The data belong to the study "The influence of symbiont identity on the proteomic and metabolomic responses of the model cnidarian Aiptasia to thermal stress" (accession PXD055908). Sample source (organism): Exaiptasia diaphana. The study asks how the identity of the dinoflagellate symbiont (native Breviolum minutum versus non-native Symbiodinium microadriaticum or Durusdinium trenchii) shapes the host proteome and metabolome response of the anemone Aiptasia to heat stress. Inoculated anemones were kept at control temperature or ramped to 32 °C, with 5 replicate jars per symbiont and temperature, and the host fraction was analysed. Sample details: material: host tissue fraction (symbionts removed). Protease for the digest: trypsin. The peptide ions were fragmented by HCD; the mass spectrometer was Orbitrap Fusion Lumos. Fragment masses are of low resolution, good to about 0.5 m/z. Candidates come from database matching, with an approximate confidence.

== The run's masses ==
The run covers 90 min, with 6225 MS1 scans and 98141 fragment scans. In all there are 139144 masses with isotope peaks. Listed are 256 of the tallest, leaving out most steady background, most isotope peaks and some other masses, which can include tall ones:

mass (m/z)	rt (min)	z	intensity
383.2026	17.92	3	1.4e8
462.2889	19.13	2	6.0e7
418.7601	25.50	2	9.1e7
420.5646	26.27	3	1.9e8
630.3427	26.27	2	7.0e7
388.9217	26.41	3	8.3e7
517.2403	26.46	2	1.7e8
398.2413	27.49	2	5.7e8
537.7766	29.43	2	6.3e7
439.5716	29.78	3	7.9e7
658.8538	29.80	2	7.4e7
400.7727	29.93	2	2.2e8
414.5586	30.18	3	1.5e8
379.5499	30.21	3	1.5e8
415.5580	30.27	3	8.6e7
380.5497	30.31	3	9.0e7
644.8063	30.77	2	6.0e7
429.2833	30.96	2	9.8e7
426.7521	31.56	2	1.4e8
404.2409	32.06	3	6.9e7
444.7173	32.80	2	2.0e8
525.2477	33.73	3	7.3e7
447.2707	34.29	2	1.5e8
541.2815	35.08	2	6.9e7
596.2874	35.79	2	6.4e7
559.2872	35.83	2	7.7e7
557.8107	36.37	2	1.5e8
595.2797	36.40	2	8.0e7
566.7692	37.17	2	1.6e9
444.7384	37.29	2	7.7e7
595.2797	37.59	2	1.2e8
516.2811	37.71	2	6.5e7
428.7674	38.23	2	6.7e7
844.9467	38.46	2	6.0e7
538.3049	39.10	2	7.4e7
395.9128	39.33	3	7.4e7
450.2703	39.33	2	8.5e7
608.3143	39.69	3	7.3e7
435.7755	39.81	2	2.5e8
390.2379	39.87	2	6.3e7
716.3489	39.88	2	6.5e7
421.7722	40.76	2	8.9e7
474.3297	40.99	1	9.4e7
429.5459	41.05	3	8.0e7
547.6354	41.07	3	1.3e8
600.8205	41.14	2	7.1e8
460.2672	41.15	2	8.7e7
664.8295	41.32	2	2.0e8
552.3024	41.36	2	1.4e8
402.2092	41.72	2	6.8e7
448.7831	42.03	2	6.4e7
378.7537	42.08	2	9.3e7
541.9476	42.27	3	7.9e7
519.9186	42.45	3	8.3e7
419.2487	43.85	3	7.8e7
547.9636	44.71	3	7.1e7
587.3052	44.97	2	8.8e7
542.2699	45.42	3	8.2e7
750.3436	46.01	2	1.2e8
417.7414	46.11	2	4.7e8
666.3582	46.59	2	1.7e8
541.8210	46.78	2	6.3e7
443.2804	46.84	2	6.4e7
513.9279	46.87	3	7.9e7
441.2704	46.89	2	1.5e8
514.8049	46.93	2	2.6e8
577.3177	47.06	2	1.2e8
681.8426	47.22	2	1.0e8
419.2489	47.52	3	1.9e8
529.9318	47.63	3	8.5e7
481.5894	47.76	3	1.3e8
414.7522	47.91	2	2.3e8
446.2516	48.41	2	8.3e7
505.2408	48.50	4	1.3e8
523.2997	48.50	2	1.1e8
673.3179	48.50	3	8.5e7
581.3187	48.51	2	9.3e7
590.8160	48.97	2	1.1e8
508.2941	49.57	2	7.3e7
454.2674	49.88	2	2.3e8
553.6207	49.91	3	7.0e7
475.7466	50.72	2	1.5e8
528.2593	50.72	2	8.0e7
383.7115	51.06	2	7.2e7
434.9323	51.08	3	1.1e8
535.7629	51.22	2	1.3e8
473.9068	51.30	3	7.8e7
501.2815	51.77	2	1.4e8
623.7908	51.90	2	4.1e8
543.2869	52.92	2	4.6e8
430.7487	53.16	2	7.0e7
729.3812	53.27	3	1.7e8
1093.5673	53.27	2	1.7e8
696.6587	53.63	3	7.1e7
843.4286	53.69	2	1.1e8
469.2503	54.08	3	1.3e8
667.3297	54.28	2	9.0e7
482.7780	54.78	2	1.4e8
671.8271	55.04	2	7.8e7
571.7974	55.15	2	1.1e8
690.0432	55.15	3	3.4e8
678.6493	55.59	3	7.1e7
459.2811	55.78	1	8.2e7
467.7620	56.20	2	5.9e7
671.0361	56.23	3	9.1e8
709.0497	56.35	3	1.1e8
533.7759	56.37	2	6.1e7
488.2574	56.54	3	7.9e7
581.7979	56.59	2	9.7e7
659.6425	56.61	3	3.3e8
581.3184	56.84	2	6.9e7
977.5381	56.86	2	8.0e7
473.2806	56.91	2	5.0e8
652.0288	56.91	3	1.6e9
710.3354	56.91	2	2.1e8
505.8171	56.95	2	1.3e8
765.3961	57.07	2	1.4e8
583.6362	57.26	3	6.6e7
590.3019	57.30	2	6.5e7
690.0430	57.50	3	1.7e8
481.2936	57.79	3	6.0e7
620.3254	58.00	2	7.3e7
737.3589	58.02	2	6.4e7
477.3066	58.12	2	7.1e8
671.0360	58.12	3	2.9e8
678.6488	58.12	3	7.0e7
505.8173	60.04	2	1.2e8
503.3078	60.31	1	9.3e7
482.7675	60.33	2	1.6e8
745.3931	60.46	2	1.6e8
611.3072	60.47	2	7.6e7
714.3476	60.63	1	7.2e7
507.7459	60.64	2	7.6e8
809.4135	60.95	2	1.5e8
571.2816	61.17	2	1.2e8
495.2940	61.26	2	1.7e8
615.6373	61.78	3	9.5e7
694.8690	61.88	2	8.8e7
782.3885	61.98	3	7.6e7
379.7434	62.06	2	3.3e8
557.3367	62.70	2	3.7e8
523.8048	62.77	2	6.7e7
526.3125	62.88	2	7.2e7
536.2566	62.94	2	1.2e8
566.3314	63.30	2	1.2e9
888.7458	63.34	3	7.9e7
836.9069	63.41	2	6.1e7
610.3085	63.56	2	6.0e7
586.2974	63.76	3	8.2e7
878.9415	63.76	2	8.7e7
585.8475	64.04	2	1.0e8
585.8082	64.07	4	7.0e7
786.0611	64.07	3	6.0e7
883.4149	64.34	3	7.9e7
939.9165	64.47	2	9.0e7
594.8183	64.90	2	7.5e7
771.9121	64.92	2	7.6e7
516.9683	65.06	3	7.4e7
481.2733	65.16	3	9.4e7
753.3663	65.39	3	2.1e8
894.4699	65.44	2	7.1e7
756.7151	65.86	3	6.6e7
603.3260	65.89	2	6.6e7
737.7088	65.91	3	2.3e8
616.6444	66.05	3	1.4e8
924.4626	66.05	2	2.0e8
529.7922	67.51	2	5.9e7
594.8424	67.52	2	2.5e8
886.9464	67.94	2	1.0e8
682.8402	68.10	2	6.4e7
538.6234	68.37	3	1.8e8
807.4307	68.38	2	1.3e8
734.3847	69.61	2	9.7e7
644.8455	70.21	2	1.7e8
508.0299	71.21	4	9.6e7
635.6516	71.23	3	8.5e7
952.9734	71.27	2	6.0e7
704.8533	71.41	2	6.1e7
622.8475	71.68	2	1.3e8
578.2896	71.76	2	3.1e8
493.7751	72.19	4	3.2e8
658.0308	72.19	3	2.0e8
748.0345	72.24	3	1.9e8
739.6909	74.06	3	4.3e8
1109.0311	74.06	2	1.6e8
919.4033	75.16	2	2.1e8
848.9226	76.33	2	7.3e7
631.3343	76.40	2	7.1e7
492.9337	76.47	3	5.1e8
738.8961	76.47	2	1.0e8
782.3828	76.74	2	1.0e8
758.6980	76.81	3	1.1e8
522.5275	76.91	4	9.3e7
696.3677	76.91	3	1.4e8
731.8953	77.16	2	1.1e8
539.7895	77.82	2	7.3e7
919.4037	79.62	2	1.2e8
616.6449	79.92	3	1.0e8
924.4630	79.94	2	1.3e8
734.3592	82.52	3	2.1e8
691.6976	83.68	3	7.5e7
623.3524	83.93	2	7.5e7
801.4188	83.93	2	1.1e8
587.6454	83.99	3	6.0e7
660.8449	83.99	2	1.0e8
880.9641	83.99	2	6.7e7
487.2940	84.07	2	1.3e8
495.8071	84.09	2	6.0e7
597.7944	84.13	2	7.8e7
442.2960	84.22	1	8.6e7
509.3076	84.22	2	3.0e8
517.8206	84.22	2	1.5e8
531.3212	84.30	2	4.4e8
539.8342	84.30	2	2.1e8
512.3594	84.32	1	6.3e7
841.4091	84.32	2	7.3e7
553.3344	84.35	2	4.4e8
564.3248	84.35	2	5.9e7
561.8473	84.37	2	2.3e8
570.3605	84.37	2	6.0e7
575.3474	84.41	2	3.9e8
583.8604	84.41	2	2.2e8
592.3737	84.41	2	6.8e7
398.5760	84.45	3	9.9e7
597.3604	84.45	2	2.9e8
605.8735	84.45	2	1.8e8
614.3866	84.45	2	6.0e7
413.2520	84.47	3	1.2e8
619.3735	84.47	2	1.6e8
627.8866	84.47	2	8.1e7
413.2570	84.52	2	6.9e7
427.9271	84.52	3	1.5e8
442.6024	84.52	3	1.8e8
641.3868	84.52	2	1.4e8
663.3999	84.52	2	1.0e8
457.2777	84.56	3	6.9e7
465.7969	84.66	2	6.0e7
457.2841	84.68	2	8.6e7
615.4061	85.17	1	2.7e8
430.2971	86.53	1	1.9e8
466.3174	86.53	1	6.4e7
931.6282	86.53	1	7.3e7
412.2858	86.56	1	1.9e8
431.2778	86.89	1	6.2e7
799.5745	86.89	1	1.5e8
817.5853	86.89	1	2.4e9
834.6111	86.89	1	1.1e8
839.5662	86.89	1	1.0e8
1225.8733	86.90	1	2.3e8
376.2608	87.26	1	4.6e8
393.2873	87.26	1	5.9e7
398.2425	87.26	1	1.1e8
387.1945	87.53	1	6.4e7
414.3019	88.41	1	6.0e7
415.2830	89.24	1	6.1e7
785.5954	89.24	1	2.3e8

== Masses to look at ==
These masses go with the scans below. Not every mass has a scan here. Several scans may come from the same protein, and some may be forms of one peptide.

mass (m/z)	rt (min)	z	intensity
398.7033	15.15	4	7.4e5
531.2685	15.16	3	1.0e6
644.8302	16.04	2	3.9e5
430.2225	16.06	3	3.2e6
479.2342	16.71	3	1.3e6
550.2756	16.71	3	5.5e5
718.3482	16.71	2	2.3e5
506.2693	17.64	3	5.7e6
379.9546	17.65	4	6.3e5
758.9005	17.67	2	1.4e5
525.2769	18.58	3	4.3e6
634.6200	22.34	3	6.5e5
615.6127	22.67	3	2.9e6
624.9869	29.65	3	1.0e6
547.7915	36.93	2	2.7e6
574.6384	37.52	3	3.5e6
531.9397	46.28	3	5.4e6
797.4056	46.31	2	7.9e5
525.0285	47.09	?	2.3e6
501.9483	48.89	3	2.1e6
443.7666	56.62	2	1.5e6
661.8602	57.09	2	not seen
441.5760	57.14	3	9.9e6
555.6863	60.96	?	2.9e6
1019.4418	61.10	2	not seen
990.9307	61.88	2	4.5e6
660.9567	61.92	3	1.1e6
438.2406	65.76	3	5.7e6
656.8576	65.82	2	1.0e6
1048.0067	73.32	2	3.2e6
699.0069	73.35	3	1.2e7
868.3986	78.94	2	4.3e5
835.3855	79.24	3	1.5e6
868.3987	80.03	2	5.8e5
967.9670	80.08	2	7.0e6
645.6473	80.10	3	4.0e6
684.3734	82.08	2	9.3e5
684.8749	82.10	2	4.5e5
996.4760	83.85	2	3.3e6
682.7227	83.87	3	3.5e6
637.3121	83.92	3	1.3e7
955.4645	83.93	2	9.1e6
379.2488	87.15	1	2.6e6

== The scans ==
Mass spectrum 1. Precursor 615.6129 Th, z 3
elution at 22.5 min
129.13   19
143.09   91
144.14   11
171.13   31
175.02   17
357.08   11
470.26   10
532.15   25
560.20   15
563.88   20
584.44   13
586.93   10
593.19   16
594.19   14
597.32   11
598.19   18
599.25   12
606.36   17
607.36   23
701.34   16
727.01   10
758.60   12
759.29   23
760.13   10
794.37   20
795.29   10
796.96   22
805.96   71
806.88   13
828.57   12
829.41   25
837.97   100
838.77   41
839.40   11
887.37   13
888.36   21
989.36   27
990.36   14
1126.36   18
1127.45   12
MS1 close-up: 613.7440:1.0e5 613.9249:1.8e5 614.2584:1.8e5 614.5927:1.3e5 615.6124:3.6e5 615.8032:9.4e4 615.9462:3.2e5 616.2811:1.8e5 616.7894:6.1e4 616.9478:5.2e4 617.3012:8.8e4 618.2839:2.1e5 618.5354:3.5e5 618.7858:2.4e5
Candidate peptides:
- AVSADM(ox)QHTENIQNDR (0.99)
Interpreted peaks: a2 at 143.09, b2 at 171.13, y1 at 175.02, b9-18^2 at 470.26, y4 at 532.15, y9^2 at 563.88, y11^2 at 701.34, y12^2 at 758.60, y6 at 759.29, y6 13C at 760.13, y13^2 at 794.37, y14^2 at 837.97, y15^2 at 887.37, y7 at 888.36, y8 at 989.36, y8 13C at 990.36, y9 at 1126.36, y9 13C at 1127.45

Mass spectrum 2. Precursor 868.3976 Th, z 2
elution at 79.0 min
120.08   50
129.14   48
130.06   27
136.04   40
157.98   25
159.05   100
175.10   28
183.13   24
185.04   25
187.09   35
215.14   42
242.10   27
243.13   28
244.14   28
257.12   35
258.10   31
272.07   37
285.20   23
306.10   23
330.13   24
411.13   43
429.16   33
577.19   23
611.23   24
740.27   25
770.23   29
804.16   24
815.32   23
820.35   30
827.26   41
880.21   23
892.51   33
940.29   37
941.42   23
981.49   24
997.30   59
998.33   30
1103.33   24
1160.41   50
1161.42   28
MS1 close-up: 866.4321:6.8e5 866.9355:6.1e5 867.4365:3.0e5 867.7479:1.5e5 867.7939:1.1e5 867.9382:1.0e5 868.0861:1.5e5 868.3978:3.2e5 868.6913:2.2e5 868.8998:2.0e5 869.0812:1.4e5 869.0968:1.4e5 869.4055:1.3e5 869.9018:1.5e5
Candidate peptides:
- EIWFYGLSYE(cam)DEK (0.35)
- EIWFYGLSYED(cam)EK (0.35)
Interpreted peaks (first sequence): F immonium at 120.08, Y immonium at 136.04, W immonium at 159.05, a2 at 215.14, b2 at 243.13, b3-18 at 411.13, b3 at 429.16, y4 at 577.19, y5 at 740.27, y6 at 827.26, y7 at 940.29, y7 13C at 941.42, y8 at 997.30, y8 13C at 998.33, y9 at 1160.41, y9 13C at 1161.42

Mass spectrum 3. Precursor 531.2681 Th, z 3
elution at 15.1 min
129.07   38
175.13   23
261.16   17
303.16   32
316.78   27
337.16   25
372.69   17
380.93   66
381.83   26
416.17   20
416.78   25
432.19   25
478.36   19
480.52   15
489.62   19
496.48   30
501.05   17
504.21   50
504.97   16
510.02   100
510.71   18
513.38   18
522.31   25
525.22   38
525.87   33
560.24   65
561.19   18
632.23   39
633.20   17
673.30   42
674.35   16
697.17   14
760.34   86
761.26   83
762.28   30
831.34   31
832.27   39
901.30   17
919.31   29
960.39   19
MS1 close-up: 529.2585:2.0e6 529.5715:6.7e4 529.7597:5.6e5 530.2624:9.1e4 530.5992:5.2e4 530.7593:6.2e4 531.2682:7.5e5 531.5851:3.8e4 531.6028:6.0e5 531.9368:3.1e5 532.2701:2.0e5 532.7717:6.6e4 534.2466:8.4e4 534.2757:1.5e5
Candidate peptides:
- M(ox)REAQEASLQEKR (0.99)
Interpreted peaks: y1 at 175.13, y2 at 303.16, b5^2 at 316.78, y5^2 at 337.16, y6^2 or b6^2 at 380.93, y7^2 or b3-17 at 416.17, b7^2 at 416.78, y3 at 432.19, y8^2 at 480.52, b4 at 504.21, prec-18^3 at 525.22, y4 at 560.24, y4 13C at 561.19, b5 at 632.23, b5 13C at 633.20, y5 at 673.30, y5 13C at 674.35, y6 at 760.34, y7 at 831.34, b7 at 832.27, b8-18 at 901.30, b8 at 919.31, y8 at 960.39

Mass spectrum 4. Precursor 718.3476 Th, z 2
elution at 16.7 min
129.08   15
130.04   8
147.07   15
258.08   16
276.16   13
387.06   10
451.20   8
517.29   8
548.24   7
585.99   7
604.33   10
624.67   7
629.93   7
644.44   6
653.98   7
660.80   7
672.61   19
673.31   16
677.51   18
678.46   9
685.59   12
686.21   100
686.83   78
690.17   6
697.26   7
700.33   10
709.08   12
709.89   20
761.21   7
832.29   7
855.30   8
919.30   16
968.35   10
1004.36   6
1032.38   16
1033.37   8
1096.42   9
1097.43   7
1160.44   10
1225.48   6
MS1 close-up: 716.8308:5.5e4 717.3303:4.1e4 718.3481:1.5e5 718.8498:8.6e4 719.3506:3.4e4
Relative to scan 3, this peptide measures about 156.10 Da lighter. Shared peaks include that scan's b7 and b8. Shifted by that mass: that scan's y2 to 147.07 (y1 here), y3 to 276.16 (y2 here), y5 to 517.29 (y4 here), y6 to 604.33 (y5 here).
Candidate peptides:
- M(ox)REAQEASLQEK (0.99)
Interpreted peaks: y1-18 at 129.08, y1 at 147.07, y2-18 at 258.08, y2 at 276.16, y3-17 at 387.06, y4 at 517.29, y5 at 604.33, prec-18^2 at 709.08, b6 at 761.21, b7 at 832.29, b8 at 919.30, a9 at 1004.36, b9 at 1032.38, b9 13C at 1033.37, b10 at 1160.44

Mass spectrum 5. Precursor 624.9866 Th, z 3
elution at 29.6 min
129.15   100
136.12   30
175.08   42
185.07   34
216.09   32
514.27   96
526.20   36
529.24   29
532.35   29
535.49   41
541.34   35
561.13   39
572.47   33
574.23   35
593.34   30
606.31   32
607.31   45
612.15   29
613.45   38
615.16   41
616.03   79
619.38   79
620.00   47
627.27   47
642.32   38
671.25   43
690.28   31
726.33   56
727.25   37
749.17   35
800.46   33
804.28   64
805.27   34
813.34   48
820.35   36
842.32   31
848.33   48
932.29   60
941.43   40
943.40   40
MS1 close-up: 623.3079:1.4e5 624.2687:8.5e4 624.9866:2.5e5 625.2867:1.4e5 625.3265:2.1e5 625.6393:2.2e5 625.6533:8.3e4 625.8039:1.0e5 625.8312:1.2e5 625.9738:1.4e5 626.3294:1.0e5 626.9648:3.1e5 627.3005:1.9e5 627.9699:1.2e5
Candidate peptides:
- RLDELVSKQNEQEER (0.99)
Interpreted peaks: y1 at 175.08, b4 at 514.27, y13-18^3 at 529.24, b9^2 or y13^3 at 535.49, y4 at 561.13, y9^2 at 574.23, b5 at 627.27, y5 at 690.28, b6 at 726.33, y6 at 804.28, y6 13C at 805.27, b7 at 813.34, y7 at 932.29, b8 at 941.43

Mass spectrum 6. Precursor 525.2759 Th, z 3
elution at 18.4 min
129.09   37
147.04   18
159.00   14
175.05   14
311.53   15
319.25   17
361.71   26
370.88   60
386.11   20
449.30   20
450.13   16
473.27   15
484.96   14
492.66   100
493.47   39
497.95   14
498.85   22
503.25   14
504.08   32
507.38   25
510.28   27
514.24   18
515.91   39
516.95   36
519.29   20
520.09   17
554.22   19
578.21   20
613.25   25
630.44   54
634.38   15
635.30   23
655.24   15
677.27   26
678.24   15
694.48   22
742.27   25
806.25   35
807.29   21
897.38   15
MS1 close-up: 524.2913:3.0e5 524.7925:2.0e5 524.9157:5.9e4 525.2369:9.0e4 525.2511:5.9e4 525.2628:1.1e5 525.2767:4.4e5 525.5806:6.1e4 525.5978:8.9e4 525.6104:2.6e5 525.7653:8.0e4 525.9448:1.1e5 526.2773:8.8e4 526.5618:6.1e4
Candidate peptides:
- RKPD(cam)TIEVQQM(ox)R (0.45)
- (cam)-RKPDTIEVQQM(ox)R (0.15)
- RK(cam)PDTIEVQQM(ox)R (0.10)
Interpreted peaks (first sequence): a1 at 129.09, y1 at 175.05, b7^2 at 449.30, b8^2 at 498.85, prec-18^3 at 519.29, b4 at 554.22, y4 at 578.21, b5 at 655.24, y5 at 677.27, y5 13C at 678.24, y6 at 806.25, y6 13C at 807.29, b7 at 897.38

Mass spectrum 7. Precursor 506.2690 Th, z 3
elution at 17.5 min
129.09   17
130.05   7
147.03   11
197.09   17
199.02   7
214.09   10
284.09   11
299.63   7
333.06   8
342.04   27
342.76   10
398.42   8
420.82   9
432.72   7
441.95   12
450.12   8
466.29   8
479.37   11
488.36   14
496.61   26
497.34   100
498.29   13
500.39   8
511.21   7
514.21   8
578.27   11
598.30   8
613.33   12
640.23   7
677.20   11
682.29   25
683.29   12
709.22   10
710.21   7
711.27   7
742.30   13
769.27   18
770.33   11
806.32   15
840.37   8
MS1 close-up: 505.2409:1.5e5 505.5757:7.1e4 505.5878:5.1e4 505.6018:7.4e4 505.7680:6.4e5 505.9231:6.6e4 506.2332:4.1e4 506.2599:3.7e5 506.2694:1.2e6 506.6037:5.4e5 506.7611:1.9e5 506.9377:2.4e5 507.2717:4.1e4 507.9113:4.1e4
Candidate peptides:
- RKPDTIEVQQM(ox)R (0.99)
Interpreted peaks: a1 at 129.09, b5^2 at 299.63, b7^2 at 420.82, y3 at 450.12, b4-18 at 479.37, b4 at 497.34, b4 13C at 498.29, prec-18^3 at 500.39, y8^2 at 511.21, y4 at 578.27, y5 at 677.20, y6 at 806.32, b7 at 840.37

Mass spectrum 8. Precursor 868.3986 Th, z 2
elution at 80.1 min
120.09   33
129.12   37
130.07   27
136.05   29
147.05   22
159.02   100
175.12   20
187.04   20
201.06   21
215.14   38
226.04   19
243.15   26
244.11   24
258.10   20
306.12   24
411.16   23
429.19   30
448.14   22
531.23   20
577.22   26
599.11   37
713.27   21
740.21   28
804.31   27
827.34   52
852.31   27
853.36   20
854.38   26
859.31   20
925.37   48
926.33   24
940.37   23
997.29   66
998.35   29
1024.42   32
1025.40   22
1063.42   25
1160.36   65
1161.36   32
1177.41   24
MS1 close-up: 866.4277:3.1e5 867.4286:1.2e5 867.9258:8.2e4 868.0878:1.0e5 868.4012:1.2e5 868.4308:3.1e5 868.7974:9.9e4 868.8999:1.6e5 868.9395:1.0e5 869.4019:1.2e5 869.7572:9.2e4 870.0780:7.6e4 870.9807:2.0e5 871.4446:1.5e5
Candidate peptides:
- EIWFYGLSYED(cam)EK (0.65)
- EIWFYGLSYEDE(cam)K (0.05)
Interpreted peaks (first sequence): F immonium at 120.09, y1-18 at 129.12, Y immonium at 136.05, y1 at 147.05, W immonium at 159.02, a2 at 215.14, b2-17 at 226.04, b2 at 243.15, y2-18 at 258.10, b3-18 at 411.16, b3 at 429.19, y3 at 448.14, y4 at 577.22, y5 at 740.21, y12^2 at 804.31, y6 at 827.34, prec-18^2 at 859.31, y7 at 940.37, y8 at 997.29, y8 13C at 998.35, y9 at 1160.36, y9 13C at 1161.36

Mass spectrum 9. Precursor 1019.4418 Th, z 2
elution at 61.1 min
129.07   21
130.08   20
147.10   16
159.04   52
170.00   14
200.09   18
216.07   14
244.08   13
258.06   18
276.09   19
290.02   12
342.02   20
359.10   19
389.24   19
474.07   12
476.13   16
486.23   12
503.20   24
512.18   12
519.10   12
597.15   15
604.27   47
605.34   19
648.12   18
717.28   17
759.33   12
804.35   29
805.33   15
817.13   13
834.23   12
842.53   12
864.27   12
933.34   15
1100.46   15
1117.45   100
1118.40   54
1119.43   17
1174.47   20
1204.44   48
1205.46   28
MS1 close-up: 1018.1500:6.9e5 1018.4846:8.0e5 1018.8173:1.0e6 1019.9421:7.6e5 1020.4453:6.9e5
Candidate peptides: unidentified

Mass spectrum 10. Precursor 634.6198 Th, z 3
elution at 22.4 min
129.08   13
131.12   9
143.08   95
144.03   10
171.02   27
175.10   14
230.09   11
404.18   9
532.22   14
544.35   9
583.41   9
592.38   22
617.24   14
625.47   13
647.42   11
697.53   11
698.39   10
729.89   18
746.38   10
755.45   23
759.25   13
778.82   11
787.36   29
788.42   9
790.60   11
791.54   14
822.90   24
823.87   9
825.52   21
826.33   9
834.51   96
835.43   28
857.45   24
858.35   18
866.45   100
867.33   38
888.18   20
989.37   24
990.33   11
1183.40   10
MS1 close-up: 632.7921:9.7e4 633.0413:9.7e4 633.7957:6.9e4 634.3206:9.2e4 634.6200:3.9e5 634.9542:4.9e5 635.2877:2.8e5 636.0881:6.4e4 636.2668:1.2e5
Against scan 1, the neutral mass is about 57.02 Da heavier. The peaks in common include that scan's b2, y1, y4, y6 and y8. Shifted by that mass, divided by the ion's charge: scan 1's y9 to 1183.40, y9^2 to 592.38, y11^2 to 729.89, y12^2 to 787.36, y13^2 to 822.90.
Candidate peptides:
- AVSADM(ox)QH(cam)TENIQNDR (0.75)
Interpreted peaks: a2 at 143.08, b2 at 171.02, y1 at 175.10, a3 at 230.09, y3 at 404.18, y4 at 532.22, y9-18^2 at 583.41, y9^2 at 592.38, y10-18^2 at 647.42, y11^2 at 729.89, y6 at 759.25, y12^2 at 787.36, y13^2 at 822.90, y14-18^2 at 857.45, y14^2 at 866.45, y8 at 989.37, y8 13C at 990.33, y9 at 1183.40

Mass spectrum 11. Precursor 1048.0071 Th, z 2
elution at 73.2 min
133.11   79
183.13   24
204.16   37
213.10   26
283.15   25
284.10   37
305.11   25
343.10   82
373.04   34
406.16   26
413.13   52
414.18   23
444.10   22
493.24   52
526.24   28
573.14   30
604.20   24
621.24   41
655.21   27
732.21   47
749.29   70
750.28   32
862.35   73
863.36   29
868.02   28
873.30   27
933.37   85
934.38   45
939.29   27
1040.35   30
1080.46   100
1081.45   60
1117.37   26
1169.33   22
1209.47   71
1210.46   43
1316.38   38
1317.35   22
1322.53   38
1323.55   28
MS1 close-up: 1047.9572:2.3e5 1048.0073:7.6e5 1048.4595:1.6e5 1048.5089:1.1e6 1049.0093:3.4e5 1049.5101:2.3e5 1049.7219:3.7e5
Candidate peptides:
- VTC(cam)PDAELEFAIQQSTTGK (0.99)
Interpreted peaks: b2-18 at 183.13, y2 at 204.16, y3 at 305.11, b3-18 at 343.10, y4 at 406.16, y5 at 493.24, b5 at 573.14, y6-17 at 604.20, y6 at 621.24, y7-17 at 732.21, y7 at 749.29, y7 13C at 750.28, y8 at 862.35, y8 13C at 863.36, y16^2 at 868.02, y9 at 933.37, y9 13C at 934.38, y10 at 1080.46, y10 13C at 1081.45, y11 at 1209.47, y11 13C at 1210.46, y12 at 1322.53, y12 13C at 1323.55

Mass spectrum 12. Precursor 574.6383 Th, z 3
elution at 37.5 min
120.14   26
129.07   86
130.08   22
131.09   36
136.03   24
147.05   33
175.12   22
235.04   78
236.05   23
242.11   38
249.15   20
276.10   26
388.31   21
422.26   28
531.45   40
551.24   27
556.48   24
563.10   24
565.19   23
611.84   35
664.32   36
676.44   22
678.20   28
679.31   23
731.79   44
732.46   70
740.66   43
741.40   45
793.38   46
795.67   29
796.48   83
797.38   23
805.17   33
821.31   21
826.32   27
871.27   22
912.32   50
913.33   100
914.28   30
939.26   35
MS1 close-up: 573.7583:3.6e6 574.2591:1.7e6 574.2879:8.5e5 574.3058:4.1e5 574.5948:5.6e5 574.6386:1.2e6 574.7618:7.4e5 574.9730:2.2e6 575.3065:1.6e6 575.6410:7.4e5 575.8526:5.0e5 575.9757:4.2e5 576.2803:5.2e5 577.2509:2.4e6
Candidate peptides:
- LQEEKDSVELEFKK (0.99)
Interpreted peaks: F immonium at 120.14, y1-18 at 129.07, y1 at 147.05, b2 at 242.11, y4^2 at 276.10, y3 at 422.26, y4 at 551.24, y10^2 at 611.84, y5 at 664.32, y11^2 at 676.44, y12^2 at 740.66, y6 at 793.38, y13^2 at 805.17

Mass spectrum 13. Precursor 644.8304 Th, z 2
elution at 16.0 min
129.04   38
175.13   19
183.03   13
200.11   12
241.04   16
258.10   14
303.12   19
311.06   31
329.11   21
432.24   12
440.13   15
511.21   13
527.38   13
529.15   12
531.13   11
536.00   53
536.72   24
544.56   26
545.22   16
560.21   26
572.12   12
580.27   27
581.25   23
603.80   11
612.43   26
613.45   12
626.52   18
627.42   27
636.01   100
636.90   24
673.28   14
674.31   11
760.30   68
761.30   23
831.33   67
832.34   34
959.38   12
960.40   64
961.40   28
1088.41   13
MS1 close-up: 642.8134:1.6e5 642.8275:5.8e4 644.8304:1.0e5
Against scan 3, the neutral mass is about 303.14 Da lighter. Shared peaks include scan 3's y1, y2, y3, y4, y5, y6, y7 and y8. Shifted by that mass: scan 3's b5 to 329.11 (b3 here), b7 to 529.15 (b5 here).
Candidate peptides:
- EAQEASLQEKR (0.99)
Interpreted peaks: y1 at 175.13, b2-18 at 183.03, y2 at 303.12, b3-18 at 311.06, b3 at 329.11, y3 at 432.24, b4-18 at 440.13, b5-18 at 511.21, b5 at 529.15, y9^2 at 545.22, y4 at 560.21, y10^2 at 580.27, prec-18^2 at 636.01, y5 at 673.28, y6 at 760.30, y6 13C at 761.30, y7 at 831.33, y7 13C at 832.34, y8 at 960.40, y8 13C at 961.40, y9 at 1088.41

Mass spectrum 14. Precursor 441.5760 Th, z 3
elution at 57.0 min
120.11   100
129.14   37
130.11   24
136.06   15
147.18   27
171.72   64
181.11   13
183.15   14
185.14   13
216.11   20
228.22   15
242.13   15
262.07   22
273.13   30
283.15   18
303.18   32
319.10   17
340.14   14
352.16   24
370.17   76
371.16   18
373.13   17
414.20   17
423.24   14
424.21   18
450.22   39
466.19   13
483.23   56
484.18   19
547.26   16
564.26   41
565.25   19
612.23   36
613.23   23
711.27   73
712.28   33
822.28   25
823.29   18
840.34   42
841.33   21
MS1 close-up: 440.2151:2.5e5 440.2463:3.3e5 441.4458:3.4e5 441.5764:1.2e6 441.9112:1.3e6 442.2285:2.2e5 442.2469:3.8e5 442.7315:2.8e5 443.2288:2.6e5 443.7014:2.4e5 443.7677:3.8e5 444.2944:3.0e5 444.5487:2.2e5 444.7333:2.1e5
Candidate peptides:
- KGSPLEFNFGVK (0.99)
Interpreted peaks: F immonium at 120.11, y1-18 at 129.14, y1 at 147.18, y2-18 at 228.22, b5^2 at 242.13, b3 at 273.13, y3 at 303.18, b4-18 at 352.16, b4 at 370.17, b4 13C at 371.16, y4 at 450.22, b5-17 at 466.19, b5 at 483.23, b5 13C at 484.18, y5-17 at 547.26, y5 at 564.26, y5 13C at 565.25, b6 at 612.23, y6 at 711.27, y6 13C at 712.28, y7 at 840.34, y7 13C at 841.33

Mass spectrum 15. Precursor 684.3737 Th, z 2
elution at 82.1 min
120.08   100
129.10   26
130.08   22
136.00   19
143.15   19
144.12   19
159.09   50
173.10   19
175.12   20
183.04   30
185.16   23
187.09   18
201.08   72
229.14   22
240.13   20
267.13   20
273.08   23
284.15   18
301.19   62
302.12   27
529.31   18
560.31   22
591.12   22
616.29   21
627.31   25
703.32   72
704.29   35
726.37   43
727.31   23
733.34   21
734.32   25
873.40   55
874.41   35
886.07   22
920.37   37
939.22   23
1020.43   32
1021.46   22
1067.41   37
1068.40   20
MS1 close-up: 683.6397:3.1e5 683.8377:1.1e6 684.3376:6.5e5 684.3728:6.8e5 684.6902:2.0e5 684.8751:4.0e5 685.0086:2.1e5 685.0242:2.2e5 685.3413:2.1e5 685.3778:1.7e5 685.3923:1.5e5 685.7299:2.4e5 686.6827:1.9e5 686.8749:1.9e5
Candidate peptides:
- EAFFFVQVVGPK (0.99)
Interpreted peaks: F immonium at 120.08, y1-18 at 129.10, a2 at 173.10, b2-18 at 183.04, b2 at 201.08, y3-17 at 284.15, y3 at 301.19, y6 at 627.31, y7 at 726.37, y7 13C at 727.31, y8 at 873.40, y8 13C at 874.41, y9 at 1020.43, y9 13C at 1021.46, b9 at 1067.41, b9 13C at 1068.40

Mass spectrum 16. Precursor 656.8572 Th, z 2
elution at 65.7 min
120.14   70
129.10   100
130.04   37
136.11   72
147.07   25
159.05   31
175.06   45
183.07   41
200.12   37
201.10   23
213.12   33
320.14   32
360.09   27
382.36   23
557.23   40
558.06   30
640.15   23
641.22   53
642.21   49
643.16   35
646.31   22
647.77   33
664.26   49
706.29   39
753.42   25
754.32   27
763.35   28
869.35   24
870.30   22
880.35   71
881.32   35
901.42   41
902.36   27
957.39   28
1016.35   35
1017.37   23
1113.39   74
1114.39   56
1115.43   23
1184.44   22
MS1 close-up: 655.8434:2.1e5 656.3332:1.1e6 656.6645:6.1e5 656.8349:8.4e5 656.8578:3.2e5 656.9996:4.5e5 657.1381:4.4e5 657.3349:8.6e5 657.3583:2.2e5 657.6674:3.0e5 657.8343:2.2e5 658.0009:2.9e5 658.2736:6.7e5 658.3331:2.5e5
Candidate peptides:
- KAPDFIFFTAR (0.99)
Interpreted peaks: F immonium at 120.14, y1 at 175.06, b2-17 at 183.07, b2 at 200.12, y9^2 at 557.23, y5 at 641.22, prec-18^2 at 647.77, y6 at 754.32, y7 at 901.42, y7 13C at 902.36, y8 at 1016.35, y8 13C at 1017.37, y9 at 1113.39, y9 13C at 1114.39, y10 at 1184.44

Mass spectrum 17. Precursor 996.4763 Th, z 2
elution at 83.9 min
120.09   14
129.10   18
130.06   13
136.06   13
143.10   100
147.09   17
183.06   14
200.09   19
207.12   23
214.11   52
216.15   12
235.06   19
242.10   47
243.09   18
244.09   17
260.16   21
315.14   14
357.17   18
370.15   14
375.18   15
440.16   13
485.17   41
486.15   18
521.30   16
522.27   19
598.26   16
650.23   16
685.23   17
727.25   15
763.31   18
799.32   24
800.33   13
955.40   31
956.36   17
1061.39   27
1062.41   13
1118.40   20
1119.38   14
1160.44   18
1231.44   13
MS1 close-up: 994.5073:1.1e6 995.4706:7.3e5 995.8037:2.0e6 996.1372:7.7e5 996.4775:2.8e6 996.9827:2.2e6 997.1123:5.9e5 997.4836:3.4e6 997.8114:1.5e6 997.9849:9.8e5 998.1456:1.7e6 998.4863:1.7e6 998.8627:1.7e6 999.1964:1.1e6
Candidate peptides:
- (cam)-IAQDLEM(ox)YGVNYFDIK (0.75)
Interpreted peaks: F immonium at 120.09, y1-18 at 129.10, Y immonium at 136.06, a1 at 143.10, y1 at 147.09, a2 at 214.11, b2 at 242.10, y2 at 260.16, y3-18 at 357.17, b3 at 370.15, y3 at 375.18, b4 at 485.17, b4 13C at 486.15, y4 at 522.27, b5 at 598.26, y5 at 685.23, b6 at 727.25, y6 at 799.32, y6 13C at 800.33, y8 at 955.40, y8 13C at 956.36, y9 at 1118.40, y9 13C at 1119.38

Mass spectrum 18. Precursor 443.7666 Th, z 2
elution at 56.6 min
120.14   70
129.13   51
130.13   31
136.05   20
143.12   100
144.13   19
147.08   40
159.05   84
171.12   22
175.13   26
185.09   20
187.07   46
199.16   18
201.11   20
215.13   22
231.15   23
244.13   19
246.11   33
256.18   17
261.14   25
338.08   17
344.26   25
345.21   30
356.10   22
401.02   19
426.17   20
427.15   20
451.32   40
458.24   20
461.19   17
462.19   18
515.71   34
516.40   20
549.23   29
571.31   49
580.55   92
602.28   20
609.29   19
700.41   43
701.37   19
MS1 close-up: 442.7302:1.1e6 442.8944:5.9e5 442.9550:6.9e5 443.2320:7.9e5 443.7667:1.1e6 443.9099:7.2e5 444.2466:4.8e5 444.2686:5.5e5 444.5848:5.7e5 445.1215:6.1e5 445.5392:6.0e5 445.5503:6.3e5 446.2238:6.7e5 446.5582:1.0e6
Candidate peptides:
- DAELLVVK (0.99)
Interpreted peaks: y1-18 at 129.13, y1 at 147.08, a2 at 159.05, b2 at 187.07, y2 at 246.11, y3 at 345.21, y4 at 458.24, y5 at 571.31, y6 at 700.41, y6 13C at 701.37

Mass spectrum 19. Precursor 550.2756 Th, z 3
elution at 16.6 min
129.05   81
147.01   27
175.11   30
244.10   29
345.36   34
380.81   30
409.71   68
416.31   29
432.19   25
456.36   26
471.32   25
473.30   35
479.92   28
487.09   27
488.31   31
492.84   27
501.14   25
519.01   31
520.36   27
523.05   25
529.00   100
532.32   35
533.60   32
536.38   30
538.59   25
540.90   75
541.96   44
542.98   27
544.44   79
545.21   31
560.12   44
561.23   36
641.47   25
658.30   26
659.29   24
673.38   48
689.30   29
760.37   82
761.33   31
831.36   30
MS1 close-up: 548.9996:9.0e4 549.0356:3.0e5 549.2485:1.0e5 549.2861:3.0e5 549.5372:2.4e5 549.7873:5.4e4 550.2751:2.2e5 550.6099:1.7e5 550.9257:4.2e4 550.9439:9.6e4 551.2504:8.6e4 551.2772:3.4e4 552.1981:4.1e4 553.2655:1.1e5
Candidate peptides:
- (cam)-M(ox)REAQEASLQEKR (0.45)
- M(ox)RE(cam)AQEASLQEKR (0.30)
Interpreted peaks (first sequence): y1 at 175.11, b5^2 at 345.36, y6^2 at 380.81, b6^2 at 409.71, y7^2 at 416.31, y3 at 432.19, b8-18^2 at 479.92, prec-18^3 at 544.44, y5 at 673.38, b5 at 689.30, y6 at 760.37, y6 13C at 761.33, y7 at 831.36

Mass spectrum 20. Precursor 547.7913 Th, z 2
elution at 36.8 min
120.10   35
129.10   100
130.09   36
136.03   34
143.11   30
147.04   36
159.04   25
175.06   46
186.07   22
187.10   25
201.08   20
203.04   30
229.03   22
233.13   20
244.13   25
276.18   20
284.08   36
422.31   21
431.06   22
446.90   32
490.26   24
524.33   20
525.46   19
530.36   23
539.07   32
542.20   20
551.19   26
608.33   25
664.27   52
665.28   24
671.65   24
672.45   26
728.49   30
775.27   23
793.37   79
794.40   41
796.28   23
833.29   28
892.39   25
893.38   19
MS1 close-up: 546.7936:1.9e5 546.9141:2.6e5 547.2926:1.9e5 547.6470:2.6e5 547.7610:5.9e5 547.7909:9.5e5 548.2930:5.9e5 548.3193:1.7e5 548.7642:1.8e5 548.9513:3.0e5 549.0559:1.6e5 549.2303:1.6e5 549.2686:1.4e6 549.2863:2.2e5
Against scan 12, this peptide measures about 627.33 Da lighter. Shared peaks include that scan's y1, y3, y4, y4^2, y5 and y6.
Candidate peptides:
- DSVELEFKK (0.99)
Interpreted peaks: F immonium at 120.10, y1-18 at 129.10, y1 at 147.04, a2 at 175.06, b2 at 203.04, y4^2 at 276.18, b3-18 at 284.08, y3 at 422.31, b4 at 431.06, y7^2 at 446.90, y8^2 at 490.26, prec-18^2 at 539.07, y4 at 551.19, y5 at 664.27, y5 13C at 665.28, y6 at 793.37, y6 13C at 794.40, y7 at 892.39

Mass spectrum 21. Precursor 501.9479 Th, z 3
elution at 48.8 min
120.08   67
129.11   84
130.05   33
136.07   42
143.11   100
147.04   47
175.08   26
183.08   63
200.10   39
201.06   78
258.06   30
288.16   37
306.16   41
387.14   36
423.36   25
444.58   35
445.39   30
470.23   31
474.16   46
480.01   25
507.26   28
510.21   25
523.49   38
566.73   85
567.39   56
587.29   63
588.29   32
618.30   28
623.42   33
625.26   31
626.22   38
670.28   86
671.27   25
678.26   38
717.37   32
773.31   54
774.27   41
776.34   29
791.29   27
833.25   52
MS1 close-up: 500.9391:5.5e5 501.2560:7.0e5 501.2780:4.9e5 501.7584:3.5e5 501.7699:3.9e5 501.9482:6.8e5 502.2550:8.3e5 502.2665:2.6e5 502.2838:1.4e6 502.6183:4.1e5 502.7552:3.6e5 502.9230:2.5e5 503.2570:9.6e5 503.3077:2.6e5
Candidate peptides:
- EEISSLKVTLEQK (0.99)
Interpreted peaks: y1-18 at 129.11, y1 at 147.04, y2-17 at 258.06, y7^2 at 423.36, y8^2 at 480.01, y9^2 at 523.49, y10^2 at 566.73, y5 at 618.30, y11^2 at 623.42, y6 at 717.37

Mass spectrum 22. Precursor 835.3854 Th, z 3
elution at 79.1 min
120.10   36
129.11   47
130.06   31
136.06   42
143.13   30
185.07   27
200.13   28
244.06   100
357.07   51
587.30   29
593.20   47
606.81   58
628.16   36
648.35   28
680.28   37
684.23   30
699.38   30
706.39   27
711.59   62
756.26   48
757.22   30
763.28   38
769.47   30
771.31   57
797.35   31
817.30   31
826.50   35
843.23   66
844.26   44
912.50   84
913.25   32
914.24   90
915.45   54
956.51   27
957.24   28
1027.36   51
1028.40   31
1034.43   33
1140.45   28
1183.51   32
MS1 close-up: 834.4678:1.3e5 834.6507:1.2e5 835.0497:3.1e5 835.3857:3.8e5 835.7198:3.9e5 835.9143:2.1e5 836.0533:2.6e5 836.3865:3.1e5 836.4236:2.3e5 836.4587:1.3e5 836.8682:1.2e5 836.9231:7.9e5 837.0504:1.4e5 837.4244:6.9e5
Candidate peptides:
- DQIYC(cam)PPETC(cam)VLLASYSC(cam)QAK as its M+1 isotope (0.90)
Interpreted peaks: y1-18 at 129.11, Y immonium at 136.06, y2-18 at 200.13, b2 at 244.06, b3 at 357.07, y5 at 593.20, b5 at 680.28, y6 at 756.26, y6 13C at 757.22, y7 at 843.23, y7 13C at 844.26, y16^2 at 912.50, y8 at 914.24, y9 at 1027.36, y9 13C at 1028.40, y10 at 1140.45

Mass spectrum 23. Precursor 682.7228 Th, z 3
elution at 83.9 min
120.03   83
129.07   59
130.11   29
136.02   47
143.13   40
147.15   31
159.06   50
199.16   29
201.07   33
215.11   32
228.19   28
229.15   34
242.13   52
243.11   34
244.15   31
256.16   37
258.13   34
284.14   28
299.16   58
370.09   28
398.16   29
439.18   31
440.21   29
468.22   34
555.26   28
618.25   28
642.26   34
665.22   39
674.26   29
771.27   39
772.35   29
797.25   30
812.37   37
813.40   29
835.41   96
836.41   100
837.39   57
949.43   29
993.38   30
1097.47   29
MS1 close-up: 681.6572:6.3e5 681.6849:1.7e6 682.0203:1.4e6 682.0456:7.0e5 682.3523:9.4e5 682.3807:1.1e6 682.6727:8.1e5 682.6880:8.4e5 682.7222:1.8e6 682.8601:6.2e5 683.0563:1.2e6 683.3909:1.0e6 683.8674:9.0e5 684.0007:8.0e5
Candidate peptides:
- KGTELLLGVDALGLNIYEK (0.90)
Interpreted peaks: y1-18 at 129.07, Y immonium at 136.02, y1 at 147.15, b4-18 at 398.16, y3 at 439.18, y11^2 at 618.25, b6 at 642.26, b8 at 812.37, y7 at 836.41, y7 13C at 837.39, y8 at 949.43, b11 at 1097.47

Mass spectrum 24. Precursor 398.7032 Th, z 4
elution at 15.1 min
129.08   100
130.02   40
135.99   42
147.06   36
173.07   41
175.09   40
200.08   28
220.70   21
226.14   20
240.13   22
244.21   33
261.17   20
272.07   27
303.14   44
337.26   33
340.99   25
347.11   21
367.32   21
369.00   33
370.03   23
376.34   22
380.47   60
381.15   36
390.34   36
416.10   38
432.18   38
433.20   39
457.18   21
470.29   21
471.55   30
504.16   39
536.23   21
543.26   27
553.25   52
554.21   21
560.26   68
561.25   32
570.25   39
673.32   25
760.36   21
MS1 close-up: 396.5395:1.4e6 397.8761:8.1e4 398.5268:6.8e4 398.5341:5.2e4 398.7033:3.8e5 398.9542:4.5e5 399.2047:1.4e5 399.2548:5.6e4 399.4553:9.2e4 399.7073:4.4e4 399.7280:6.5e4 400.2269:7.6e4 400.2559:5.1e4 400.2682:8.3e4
Same neutral mass as scan 3, in a different charge state and at about the same time. Shared peaks include that scan's b4, y1, y2, y3, y4, y5, y5^2 and y6.
Candidate peptides:
- M(ox)REAQEASLQEKR (0.99)
Interpreted peaks: y1 at 175.09, y2 at 303.14, y5^2 at 337.26, b6^2 or y6^2 at 381.15, y7^2 or b3-17 at 416.10, y3 at 432.18, b3 at 433.20, b4 at 504.16, y9-17^2 or y9-18^2 at 536.23, y4-17 at 543.26, y4 at 560.26, y4 13C at 561.25, y5 at 673.32, y6 at 760.36

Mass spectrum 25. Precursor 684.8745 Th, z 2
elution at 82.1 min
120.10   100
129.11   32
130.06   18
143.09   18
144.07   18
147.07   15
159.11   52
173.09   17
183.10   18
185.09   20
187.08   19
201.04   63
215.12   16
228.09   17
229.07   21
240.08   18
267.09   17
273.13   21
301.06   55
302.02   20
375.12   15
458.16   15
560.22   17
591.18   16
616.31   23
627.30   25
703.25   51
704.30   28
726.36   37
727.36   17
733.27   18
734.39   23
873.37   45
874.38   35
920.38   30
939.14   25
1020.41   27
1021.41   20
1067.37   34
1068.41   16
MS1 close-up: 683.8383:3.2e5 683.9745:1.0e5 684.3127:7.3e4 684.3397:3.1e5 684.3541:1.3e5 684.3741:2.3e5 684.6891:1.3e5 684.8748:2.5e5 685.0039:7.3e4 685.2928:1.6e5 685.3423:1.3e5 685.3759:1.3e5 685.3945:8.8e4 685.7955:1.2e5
Candidate peptides:
- EAFFFVQVVGPK as its M+1 isotope (0.99)
Interpreted peaks: F immonium at 120.10, y1 at 147.07, a2 at 173.09, b2-18 at 183.10, b2 at 201.04, y3 at 301.06, y6 at 627.30, y7 at 726.36, y7 13C at 727.36, y8 at 873.37, y9 at 1020.41, y9 13C at 1021.41, b9 at 1067.37, b9 13C at 1068.41

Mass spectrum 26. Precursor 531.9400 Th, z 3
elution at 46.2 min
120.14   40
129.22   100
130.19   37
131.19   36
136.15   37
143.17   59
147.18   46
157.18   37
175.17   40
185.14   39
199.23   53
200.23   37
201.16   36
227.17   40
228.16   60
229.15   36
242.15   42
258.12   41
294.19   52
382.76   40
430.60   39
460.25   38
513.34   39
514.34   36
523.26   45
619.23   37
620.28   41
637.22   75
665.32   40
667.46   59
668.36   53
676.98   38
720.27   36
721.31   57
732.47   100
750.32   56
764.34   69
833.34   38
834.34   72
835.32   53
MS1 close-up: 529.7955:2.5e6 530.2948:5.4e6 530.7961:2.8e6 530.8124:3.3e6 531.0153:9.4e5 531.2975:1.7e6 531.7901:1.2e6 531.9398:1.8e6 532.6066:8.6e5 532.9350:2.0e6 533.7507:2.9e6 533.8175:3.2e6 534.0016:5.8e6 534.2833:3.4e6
Relative to scan 12, the neutral mass is about 128.09 Da lighter. The peaks in common include that scan's b2 and y1. Moved by the same mass, divided by the ion's charge: scan 12's y3 to 294.19 (y2 here), y6 to 665.32 (y5 here), y12^2 to 676.98 (y11^2 here).
Candidate peptides:
- LQEEKDSVELEFK (0.90)
Interpreted peaks: F immonium at 120.14, y1 at 147.18, b2 at 242.15, y2 at 294.19, y6^2 at 382.76, y5 at 665.32, y11^2 at 676.98, y6 at 764.34

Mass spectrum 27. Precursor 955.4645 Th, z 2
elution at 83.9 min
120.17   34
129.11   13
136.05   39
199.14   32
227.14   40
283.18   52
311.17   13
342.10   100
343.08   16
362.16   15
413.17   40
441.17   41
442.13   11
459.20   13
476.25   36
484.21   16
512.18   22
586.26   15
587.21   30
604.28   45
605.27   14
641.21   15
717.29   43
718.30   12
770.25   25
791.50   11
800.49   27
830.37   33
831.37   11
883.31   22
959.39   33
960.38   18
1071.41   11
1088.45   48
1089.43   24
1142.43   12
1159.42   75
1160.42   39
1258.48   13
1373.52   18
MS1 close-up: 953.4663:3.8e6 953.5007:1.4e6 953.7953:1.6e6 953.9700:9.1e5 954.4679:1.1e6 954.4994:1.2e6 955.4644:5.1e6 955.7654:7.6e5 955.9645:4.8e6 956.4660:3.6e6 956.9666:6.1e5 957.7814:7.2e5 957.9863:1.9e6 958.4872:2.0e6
Candidate peptides:
- FYPEDVAEELIQNNTK (0.99)
Interpreted peaks: y1-18 at 129.11, Y immonium at 136.05, a2 at 283.18, b2 at 311.17, y3 at 362.16, y4-17 at 459.20, y4 at 476.25, y5-18 at 586.26, y5-17 at 587.21, y5 at 604.28, y5 13C at 605.27, y6 at 717.29, y6 13C at 718.30, y14-18^2 at 791.50, y14^2 at 800.49, y7 at 830.37, y7 13C at 831.37, y8 at 959.39, y8 13C at 960.38, y9-17 at 1071.41, y9 at 1088.45, y9 13C at 1089.43, y10-17 at 1142.43, y10 at 1159.42, y10 13C at 1160.42, y11 at 1258.48, y12 at 1373.52

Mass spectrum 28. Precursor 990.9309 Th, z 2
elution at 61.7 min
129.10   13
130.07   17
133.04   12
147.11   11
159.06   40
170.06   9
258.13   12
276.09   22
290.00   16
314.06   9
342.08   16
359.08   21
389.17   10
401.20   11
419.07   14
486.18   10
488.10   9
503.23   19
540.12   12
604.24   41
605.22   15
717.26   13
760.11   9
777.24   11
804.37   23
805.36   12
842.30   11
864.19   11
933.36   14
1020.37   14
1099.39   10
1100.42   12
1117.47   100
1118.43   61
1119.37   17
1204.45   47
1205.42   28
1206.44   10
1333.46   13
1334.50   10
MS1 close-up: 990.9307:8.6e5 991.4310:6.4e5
Candidate peptides:
- WGDC(cam)EESPSESITNLEK (0.99)
Interpreted peaks: y1-18 at 129.10, y1-17 at 130.07, y1 at 147.11, y2-18 at 258.13, y2 at 276.09, b3 at 359.08, y3 at 389.17, y4-17 at 486.18, y4 at 503.23, y5 at 604.24, y5 13C at 605.22, y6 at 717.26, b6-17 at 760.11, b6 at 777.24, y7 at 804.37, y7 13C at 805.36, b7 at 864.19, y8 at 933.36, y9 at 1020.37, y10-18 at 1099.39, y10-17 at 1100.42, y10 at 1117.47, y10 13C at 1118.43, y11 at 1204.45, y11 13C at 1205.42, y12 at 1333.46, y12 13C at 1334.50

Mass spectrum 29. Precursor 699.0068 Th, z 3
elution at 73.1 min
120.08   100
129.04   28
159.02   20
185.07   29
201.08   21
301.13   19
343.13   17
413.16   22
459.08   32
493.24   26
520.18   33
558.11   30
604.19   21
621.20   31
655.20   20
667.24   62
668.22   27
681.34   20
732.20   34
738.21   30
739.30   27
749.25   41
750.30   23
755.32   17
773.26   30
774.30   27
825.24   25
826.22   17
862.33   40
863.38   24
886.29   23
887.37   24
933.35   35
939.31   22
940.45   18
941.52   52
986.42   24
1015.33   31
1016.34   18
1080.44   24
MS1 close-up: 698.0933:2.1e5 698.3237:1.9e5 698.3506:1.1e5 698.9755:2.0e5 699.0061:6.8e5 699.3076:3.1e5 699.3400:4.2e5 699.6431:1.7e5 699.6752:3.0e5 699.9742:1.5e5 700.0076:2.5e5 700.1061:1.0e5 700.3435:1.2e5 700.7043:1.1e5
The same neutral mass as scan 11, in a different charge state and at about the same time. Recurring here: that scan's y5, y6, y7, y8, y9 and y10.
Candidate peptides:
- VTC(cam)PDAELEFAIQQSTTGK (0.99)
Interpreted peaks: F immonium at 120.08, y1-18 at 129.04, b2 at 201.08, y5 at 493.24, y6-17 at 604.19, y6 at 621.20, y7-17 at 732.20, b13^2 at 738.21, y7 at 749.25, y7 13C at 750.30, b7 at 773.26, y8 at 862.33, y8 13C at 863.38, b8 at 886.29, y9 at 933.35, y17-17^2 or y17-18^2 at 939.31, b9 at 1015.33, b9 13C at 1016.34, y10 at 1080.44

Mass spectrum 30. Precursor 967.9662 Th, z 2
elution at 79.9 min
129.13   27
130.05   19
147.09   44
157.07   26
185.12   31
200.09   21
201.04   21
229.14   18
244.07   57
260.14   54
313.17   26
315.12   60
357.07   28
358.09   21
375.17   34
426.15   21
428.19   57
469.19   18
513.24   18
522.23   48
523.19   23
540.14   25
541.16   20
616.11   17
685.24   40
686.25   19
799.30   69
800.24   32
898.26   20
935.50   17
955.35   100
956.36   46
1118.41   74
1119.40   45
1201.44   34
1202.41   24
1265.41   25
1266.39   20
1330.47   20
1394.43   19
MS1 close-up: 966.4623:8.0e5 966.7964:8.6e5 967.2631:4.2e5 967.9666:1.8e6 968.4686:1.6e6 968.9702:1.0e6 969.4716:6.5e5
Candidate peptides:
- IAQDLEM(ox)YGVNYFDIK (0.99)
Interpreted peaks: y1-18 at 129.13, y1 at 147.09, a2 at 157.07, b2 at 185.12, y2 at 260.14, b3 at 313.17, y3-18 at 357.07, y3 at 375.17, b4 at 428.19, y8-18^2 at 469.19, a5 at 513.24, y4 at 522.23, y5 at 685.24, y5 13C at 686.25, y6 at 799.30, y6 13C at 800.24, y7 at 898.26, y8 at 955.35, y8 13C at 956.36, y9 at 1118.41, y9 13C at 1119.40, y10 at 1265.41, y10 13C at 1266.39, y11 at 1394.43

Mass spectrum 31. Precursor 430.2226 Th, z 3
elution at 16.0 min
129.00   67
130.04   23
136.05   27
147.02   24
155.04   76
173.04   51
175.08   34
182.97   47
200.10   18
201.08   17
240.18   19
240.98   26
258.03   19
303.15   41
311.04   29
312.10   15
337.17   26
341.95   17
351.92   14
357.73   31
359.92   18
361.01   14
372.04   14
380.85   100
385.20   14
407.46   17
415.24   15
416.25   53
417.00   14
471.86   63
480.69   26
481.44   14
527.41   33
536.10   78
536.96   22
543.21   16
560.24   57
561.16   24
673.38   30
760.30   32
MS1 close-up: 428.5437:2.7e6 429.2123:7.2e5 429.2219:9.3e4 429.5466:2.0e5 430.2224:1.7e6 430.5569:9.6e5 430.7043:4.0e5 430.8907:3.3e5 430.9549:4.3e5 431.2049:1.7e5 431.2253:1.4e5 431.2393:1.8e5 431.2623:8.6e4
Same neutral mass as scan 13, at another charge and at about the same time. The peaks in common include that scan's y1, y2, y4, y5 and y6.
Candidate peptides:
- EAQEASLQEKR (0.99)
Interpreted peaks: a2 at 173.04, y1 at 175.08, y2 at 303.15, b3-18 at 311.04, y5^2 at 337.17, y6^2 at 380.85, y7^2 at 416.25, y8^2 at 480.69, y4-17 at 543.21, y4 at 560.24, y4 13C at 561.16, y5 at 673.38, y6 at 760.30

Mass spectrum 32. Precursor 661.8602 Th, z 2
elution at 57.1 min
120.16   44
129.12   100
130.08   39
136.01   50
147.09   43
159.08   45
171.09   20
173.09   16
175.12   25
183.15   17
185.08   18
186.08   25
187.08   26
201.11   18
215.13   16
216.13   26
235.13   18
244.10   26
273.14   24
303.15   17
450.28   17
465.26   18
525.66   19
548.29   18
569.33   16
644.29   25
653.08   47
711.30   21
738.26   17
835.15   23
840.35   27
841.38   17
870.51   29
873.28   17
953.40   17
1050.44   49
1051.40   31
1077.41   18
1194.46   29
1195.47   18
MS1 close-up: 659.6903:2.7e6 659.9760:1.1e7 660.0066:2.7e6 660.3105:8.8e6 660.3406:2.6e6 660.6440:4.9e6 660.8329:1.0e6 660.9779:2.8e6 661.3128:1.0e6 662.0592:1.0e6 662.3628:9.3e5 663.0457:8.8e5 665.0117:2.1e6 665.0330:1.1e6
Same neutral mass as scan 14, at another charge and at about the same time. Shared peaks include that scan's b3, y1, y3, y4, y6 and y7.
Candidate peptides:
- KGSPLEFNFGVK (0.99)
Interpreted peaks: F immonium at 120.16, y1-18 at 129.12, y1 at 147.09, b2 at 186.08, b3 at 273.14, y3 at 303.15, y4 at 450.28, b5-18 at 465.26, y9^2 at 525.66, y10^2 at 569.33, prec-18^2 at 653.08, y6 at 711.30, y7 at 840.35, y7 13C at 841.38, b8 at 873.28, y8 at 953.40, y9 at 1050.44, y9 13C at 1051.40, b10 at 1077.41, y11 at 1194.46, y11 13C at 1195.47

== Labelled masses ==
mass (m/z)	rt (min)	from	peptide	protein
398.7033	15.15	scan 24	M(ox)REAQEASLQEKR	FERM domain-containing protein (A0A913X903)
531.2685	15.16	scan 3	M(ox)REAQEASLQEKR	FERM domain-containing protein (A0A913X903)
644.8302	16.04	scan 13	EAQEASLQEKR	FERM domain-containing protein (A0A913X903)
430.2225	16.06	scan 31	EAQEASLQEKR	FERM domain-containing protein (A0A913X903)
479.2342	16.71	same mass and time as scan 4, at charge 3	M(ox)REAQEASLQEK	FERM domain-containing protein (A0A913X903)
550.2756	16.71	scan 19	(cam)-M(ox)REAQEASLQEKR (only a guess)	FERM domain-containing protein (A0A913X903), if the peptide is right
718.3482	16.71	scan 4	M(ox)REAQEASLQEK	FERM domain-containing protein (A0A913X903)
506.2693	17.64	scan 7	RKPDTIEVQQM(ox)R	FERM domain-containing protein (A0A913X903)
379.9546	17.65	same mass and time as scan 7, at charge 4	RKPDTIEVQQM(ox)R	FERM domain-containing protein (A0A913X903)
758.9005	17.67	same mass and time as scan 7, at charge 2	RKPDTIEVQQM(ox)R	FERM domain-containing protein (A0A913X903)
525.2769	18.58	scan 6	RKPD(cam)TIEVQQM(ox)R (only a guess)	FERM domain-containing protein (A0A913X903), if the peptide is right
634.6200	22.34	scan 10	AVSADM(ox)QH(cam)TENIQNDR (uncertain)	FERM domain-containing protein (A0A913X903), if the peptide is right
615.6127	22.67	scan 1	AVSADM(ox)QHTENIQNDR	FERM domain-containing protein (A0A913X903)
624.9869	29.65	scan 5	RLDELVSKQNEQEER	FERM domain-containing protein (A0A913X903)
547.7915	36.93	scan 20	DSVELEFKK	FERM domain-containing protein (A0A913X903)
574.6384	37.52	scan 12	LQEEKDSVELEFKK	FERM domain-containing protein (A0A913X903)
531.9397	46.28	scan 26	LQEEKDSVELEFK	FERM domain-containing protein (A0A913X903)
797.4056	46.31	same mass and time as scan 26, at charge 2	LQEEKDSVELEFK	FERM domain-containing protein (A0A913X903)
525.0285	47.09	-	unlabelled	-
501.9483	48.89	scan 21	EEISSLKVTLEQK	FERM domain-containing protein (A0A913X903)
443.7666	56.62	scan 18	DAELLVVK	FERM domain-containing protein (A0A913X903)
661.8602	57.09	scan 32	KGSPLEFNFGVK	FERM domain-containing protein (A0A913X903)
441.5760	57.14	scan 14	KGSPLEFNFGVK	FERM domain-containing protein (A0A913X903)
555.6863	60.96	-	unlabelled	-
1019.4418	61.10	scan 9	unlabelled	-
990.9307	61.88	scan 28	WGDC(cam)EESPSESITNLEK	FERM domain-containing protein (A0A913X903)
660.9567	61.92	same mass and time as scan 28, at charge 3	WGDC(cam)EESPSESITNLEK	FERM domain-containing protein (A0A913X903)
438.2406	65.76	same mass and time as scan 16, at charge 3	KAPDFIFFTAR	FERM domain-containing protein (A0A913X903)
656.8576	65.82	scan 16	KAPDFIFFTAR	FERM domain-containing protein (A0A913X903)
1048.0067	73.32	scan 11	VTC(cam)PDAELEFAIQQSTTGK	FERM domain-containing protein (A0A913X903)
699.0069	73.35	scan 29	VTC(cam)PDAELEFAIQQSTTGK	FERM domain-containing protein (A0A913X903)
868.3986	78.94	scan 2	EIWFYGLSYE(cam)DEK (only a guess)	FERM domain-containing protein (A0A913X903), if the peptide is right
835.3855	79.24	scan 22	DQIYC(cam)PPETC(cam)VLLASYSC(cam)QAK as its M+1 isotope	FERM domain-containing protein (A0A913X903)
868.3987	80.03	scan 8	EIWFYGLSYED(cam)EK (uncertain)	FERM domain-containing protein (A0A913X903), if the peptide is right
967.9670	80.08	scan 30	IAQDLEM(ox)YGVNYFDIK	FERM domain-containing protein (A0A913X903)
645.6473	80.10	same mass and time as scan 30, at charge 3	IAQDLEM(ox)YGVNYFDIK	FERM domain-containing protein (A0A913X903)
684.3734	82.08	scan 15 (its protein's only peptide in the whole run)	EAFFFVQVVGPK	Calcineurin-like phosphoesterase domain-containing protein (A0A913XK07) (rests on one peptide)
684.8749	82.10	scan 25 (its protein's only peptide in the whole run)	EAFFFVQVVGPK as its M+1 isotope	Calcineurin-like phosphoesterase domain-containing protein (A0A913XK07) (rests on one peptide)
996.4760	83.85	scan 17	(cam)-IAQDLEM(ox)YGVNYFDIK (uncertain)	FERM domain-containing protein (A0A913X903), if the peptide is right
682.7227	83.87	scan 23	KGTELLLGVDALGLNIYEK	FERM domain-containing protein (A0A913X903)
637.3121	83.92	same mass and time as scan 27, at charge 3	FYPEDVAEELIQNNTK	FERM domain-containing protein (A0A913X903)
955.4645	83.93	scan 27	FYPEDVAEELIQNNTK	FERM domain-containing protein (A0A913X903)
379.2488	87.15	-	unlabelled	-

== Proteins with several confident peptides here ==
- Scans 1, 3, 4, 5, 7, 11, 12, 13, 14, 16, 18, 20, 21, 22, 23, 24, 26, 27, 28, 29, 30, 31 and 32: 19 peptides of FERM domain-containing protein (A0A913X903). These scans cover residues 9-27, 72-99, 113-150, 193-208, 211-229, 262-272, 294-305, 313-320, 325-337, 377-391, 395-408, 454-466 and 479-494 of its 565 residues. Scans 2, 6, 8, 10, 17 and 19 may belong here too.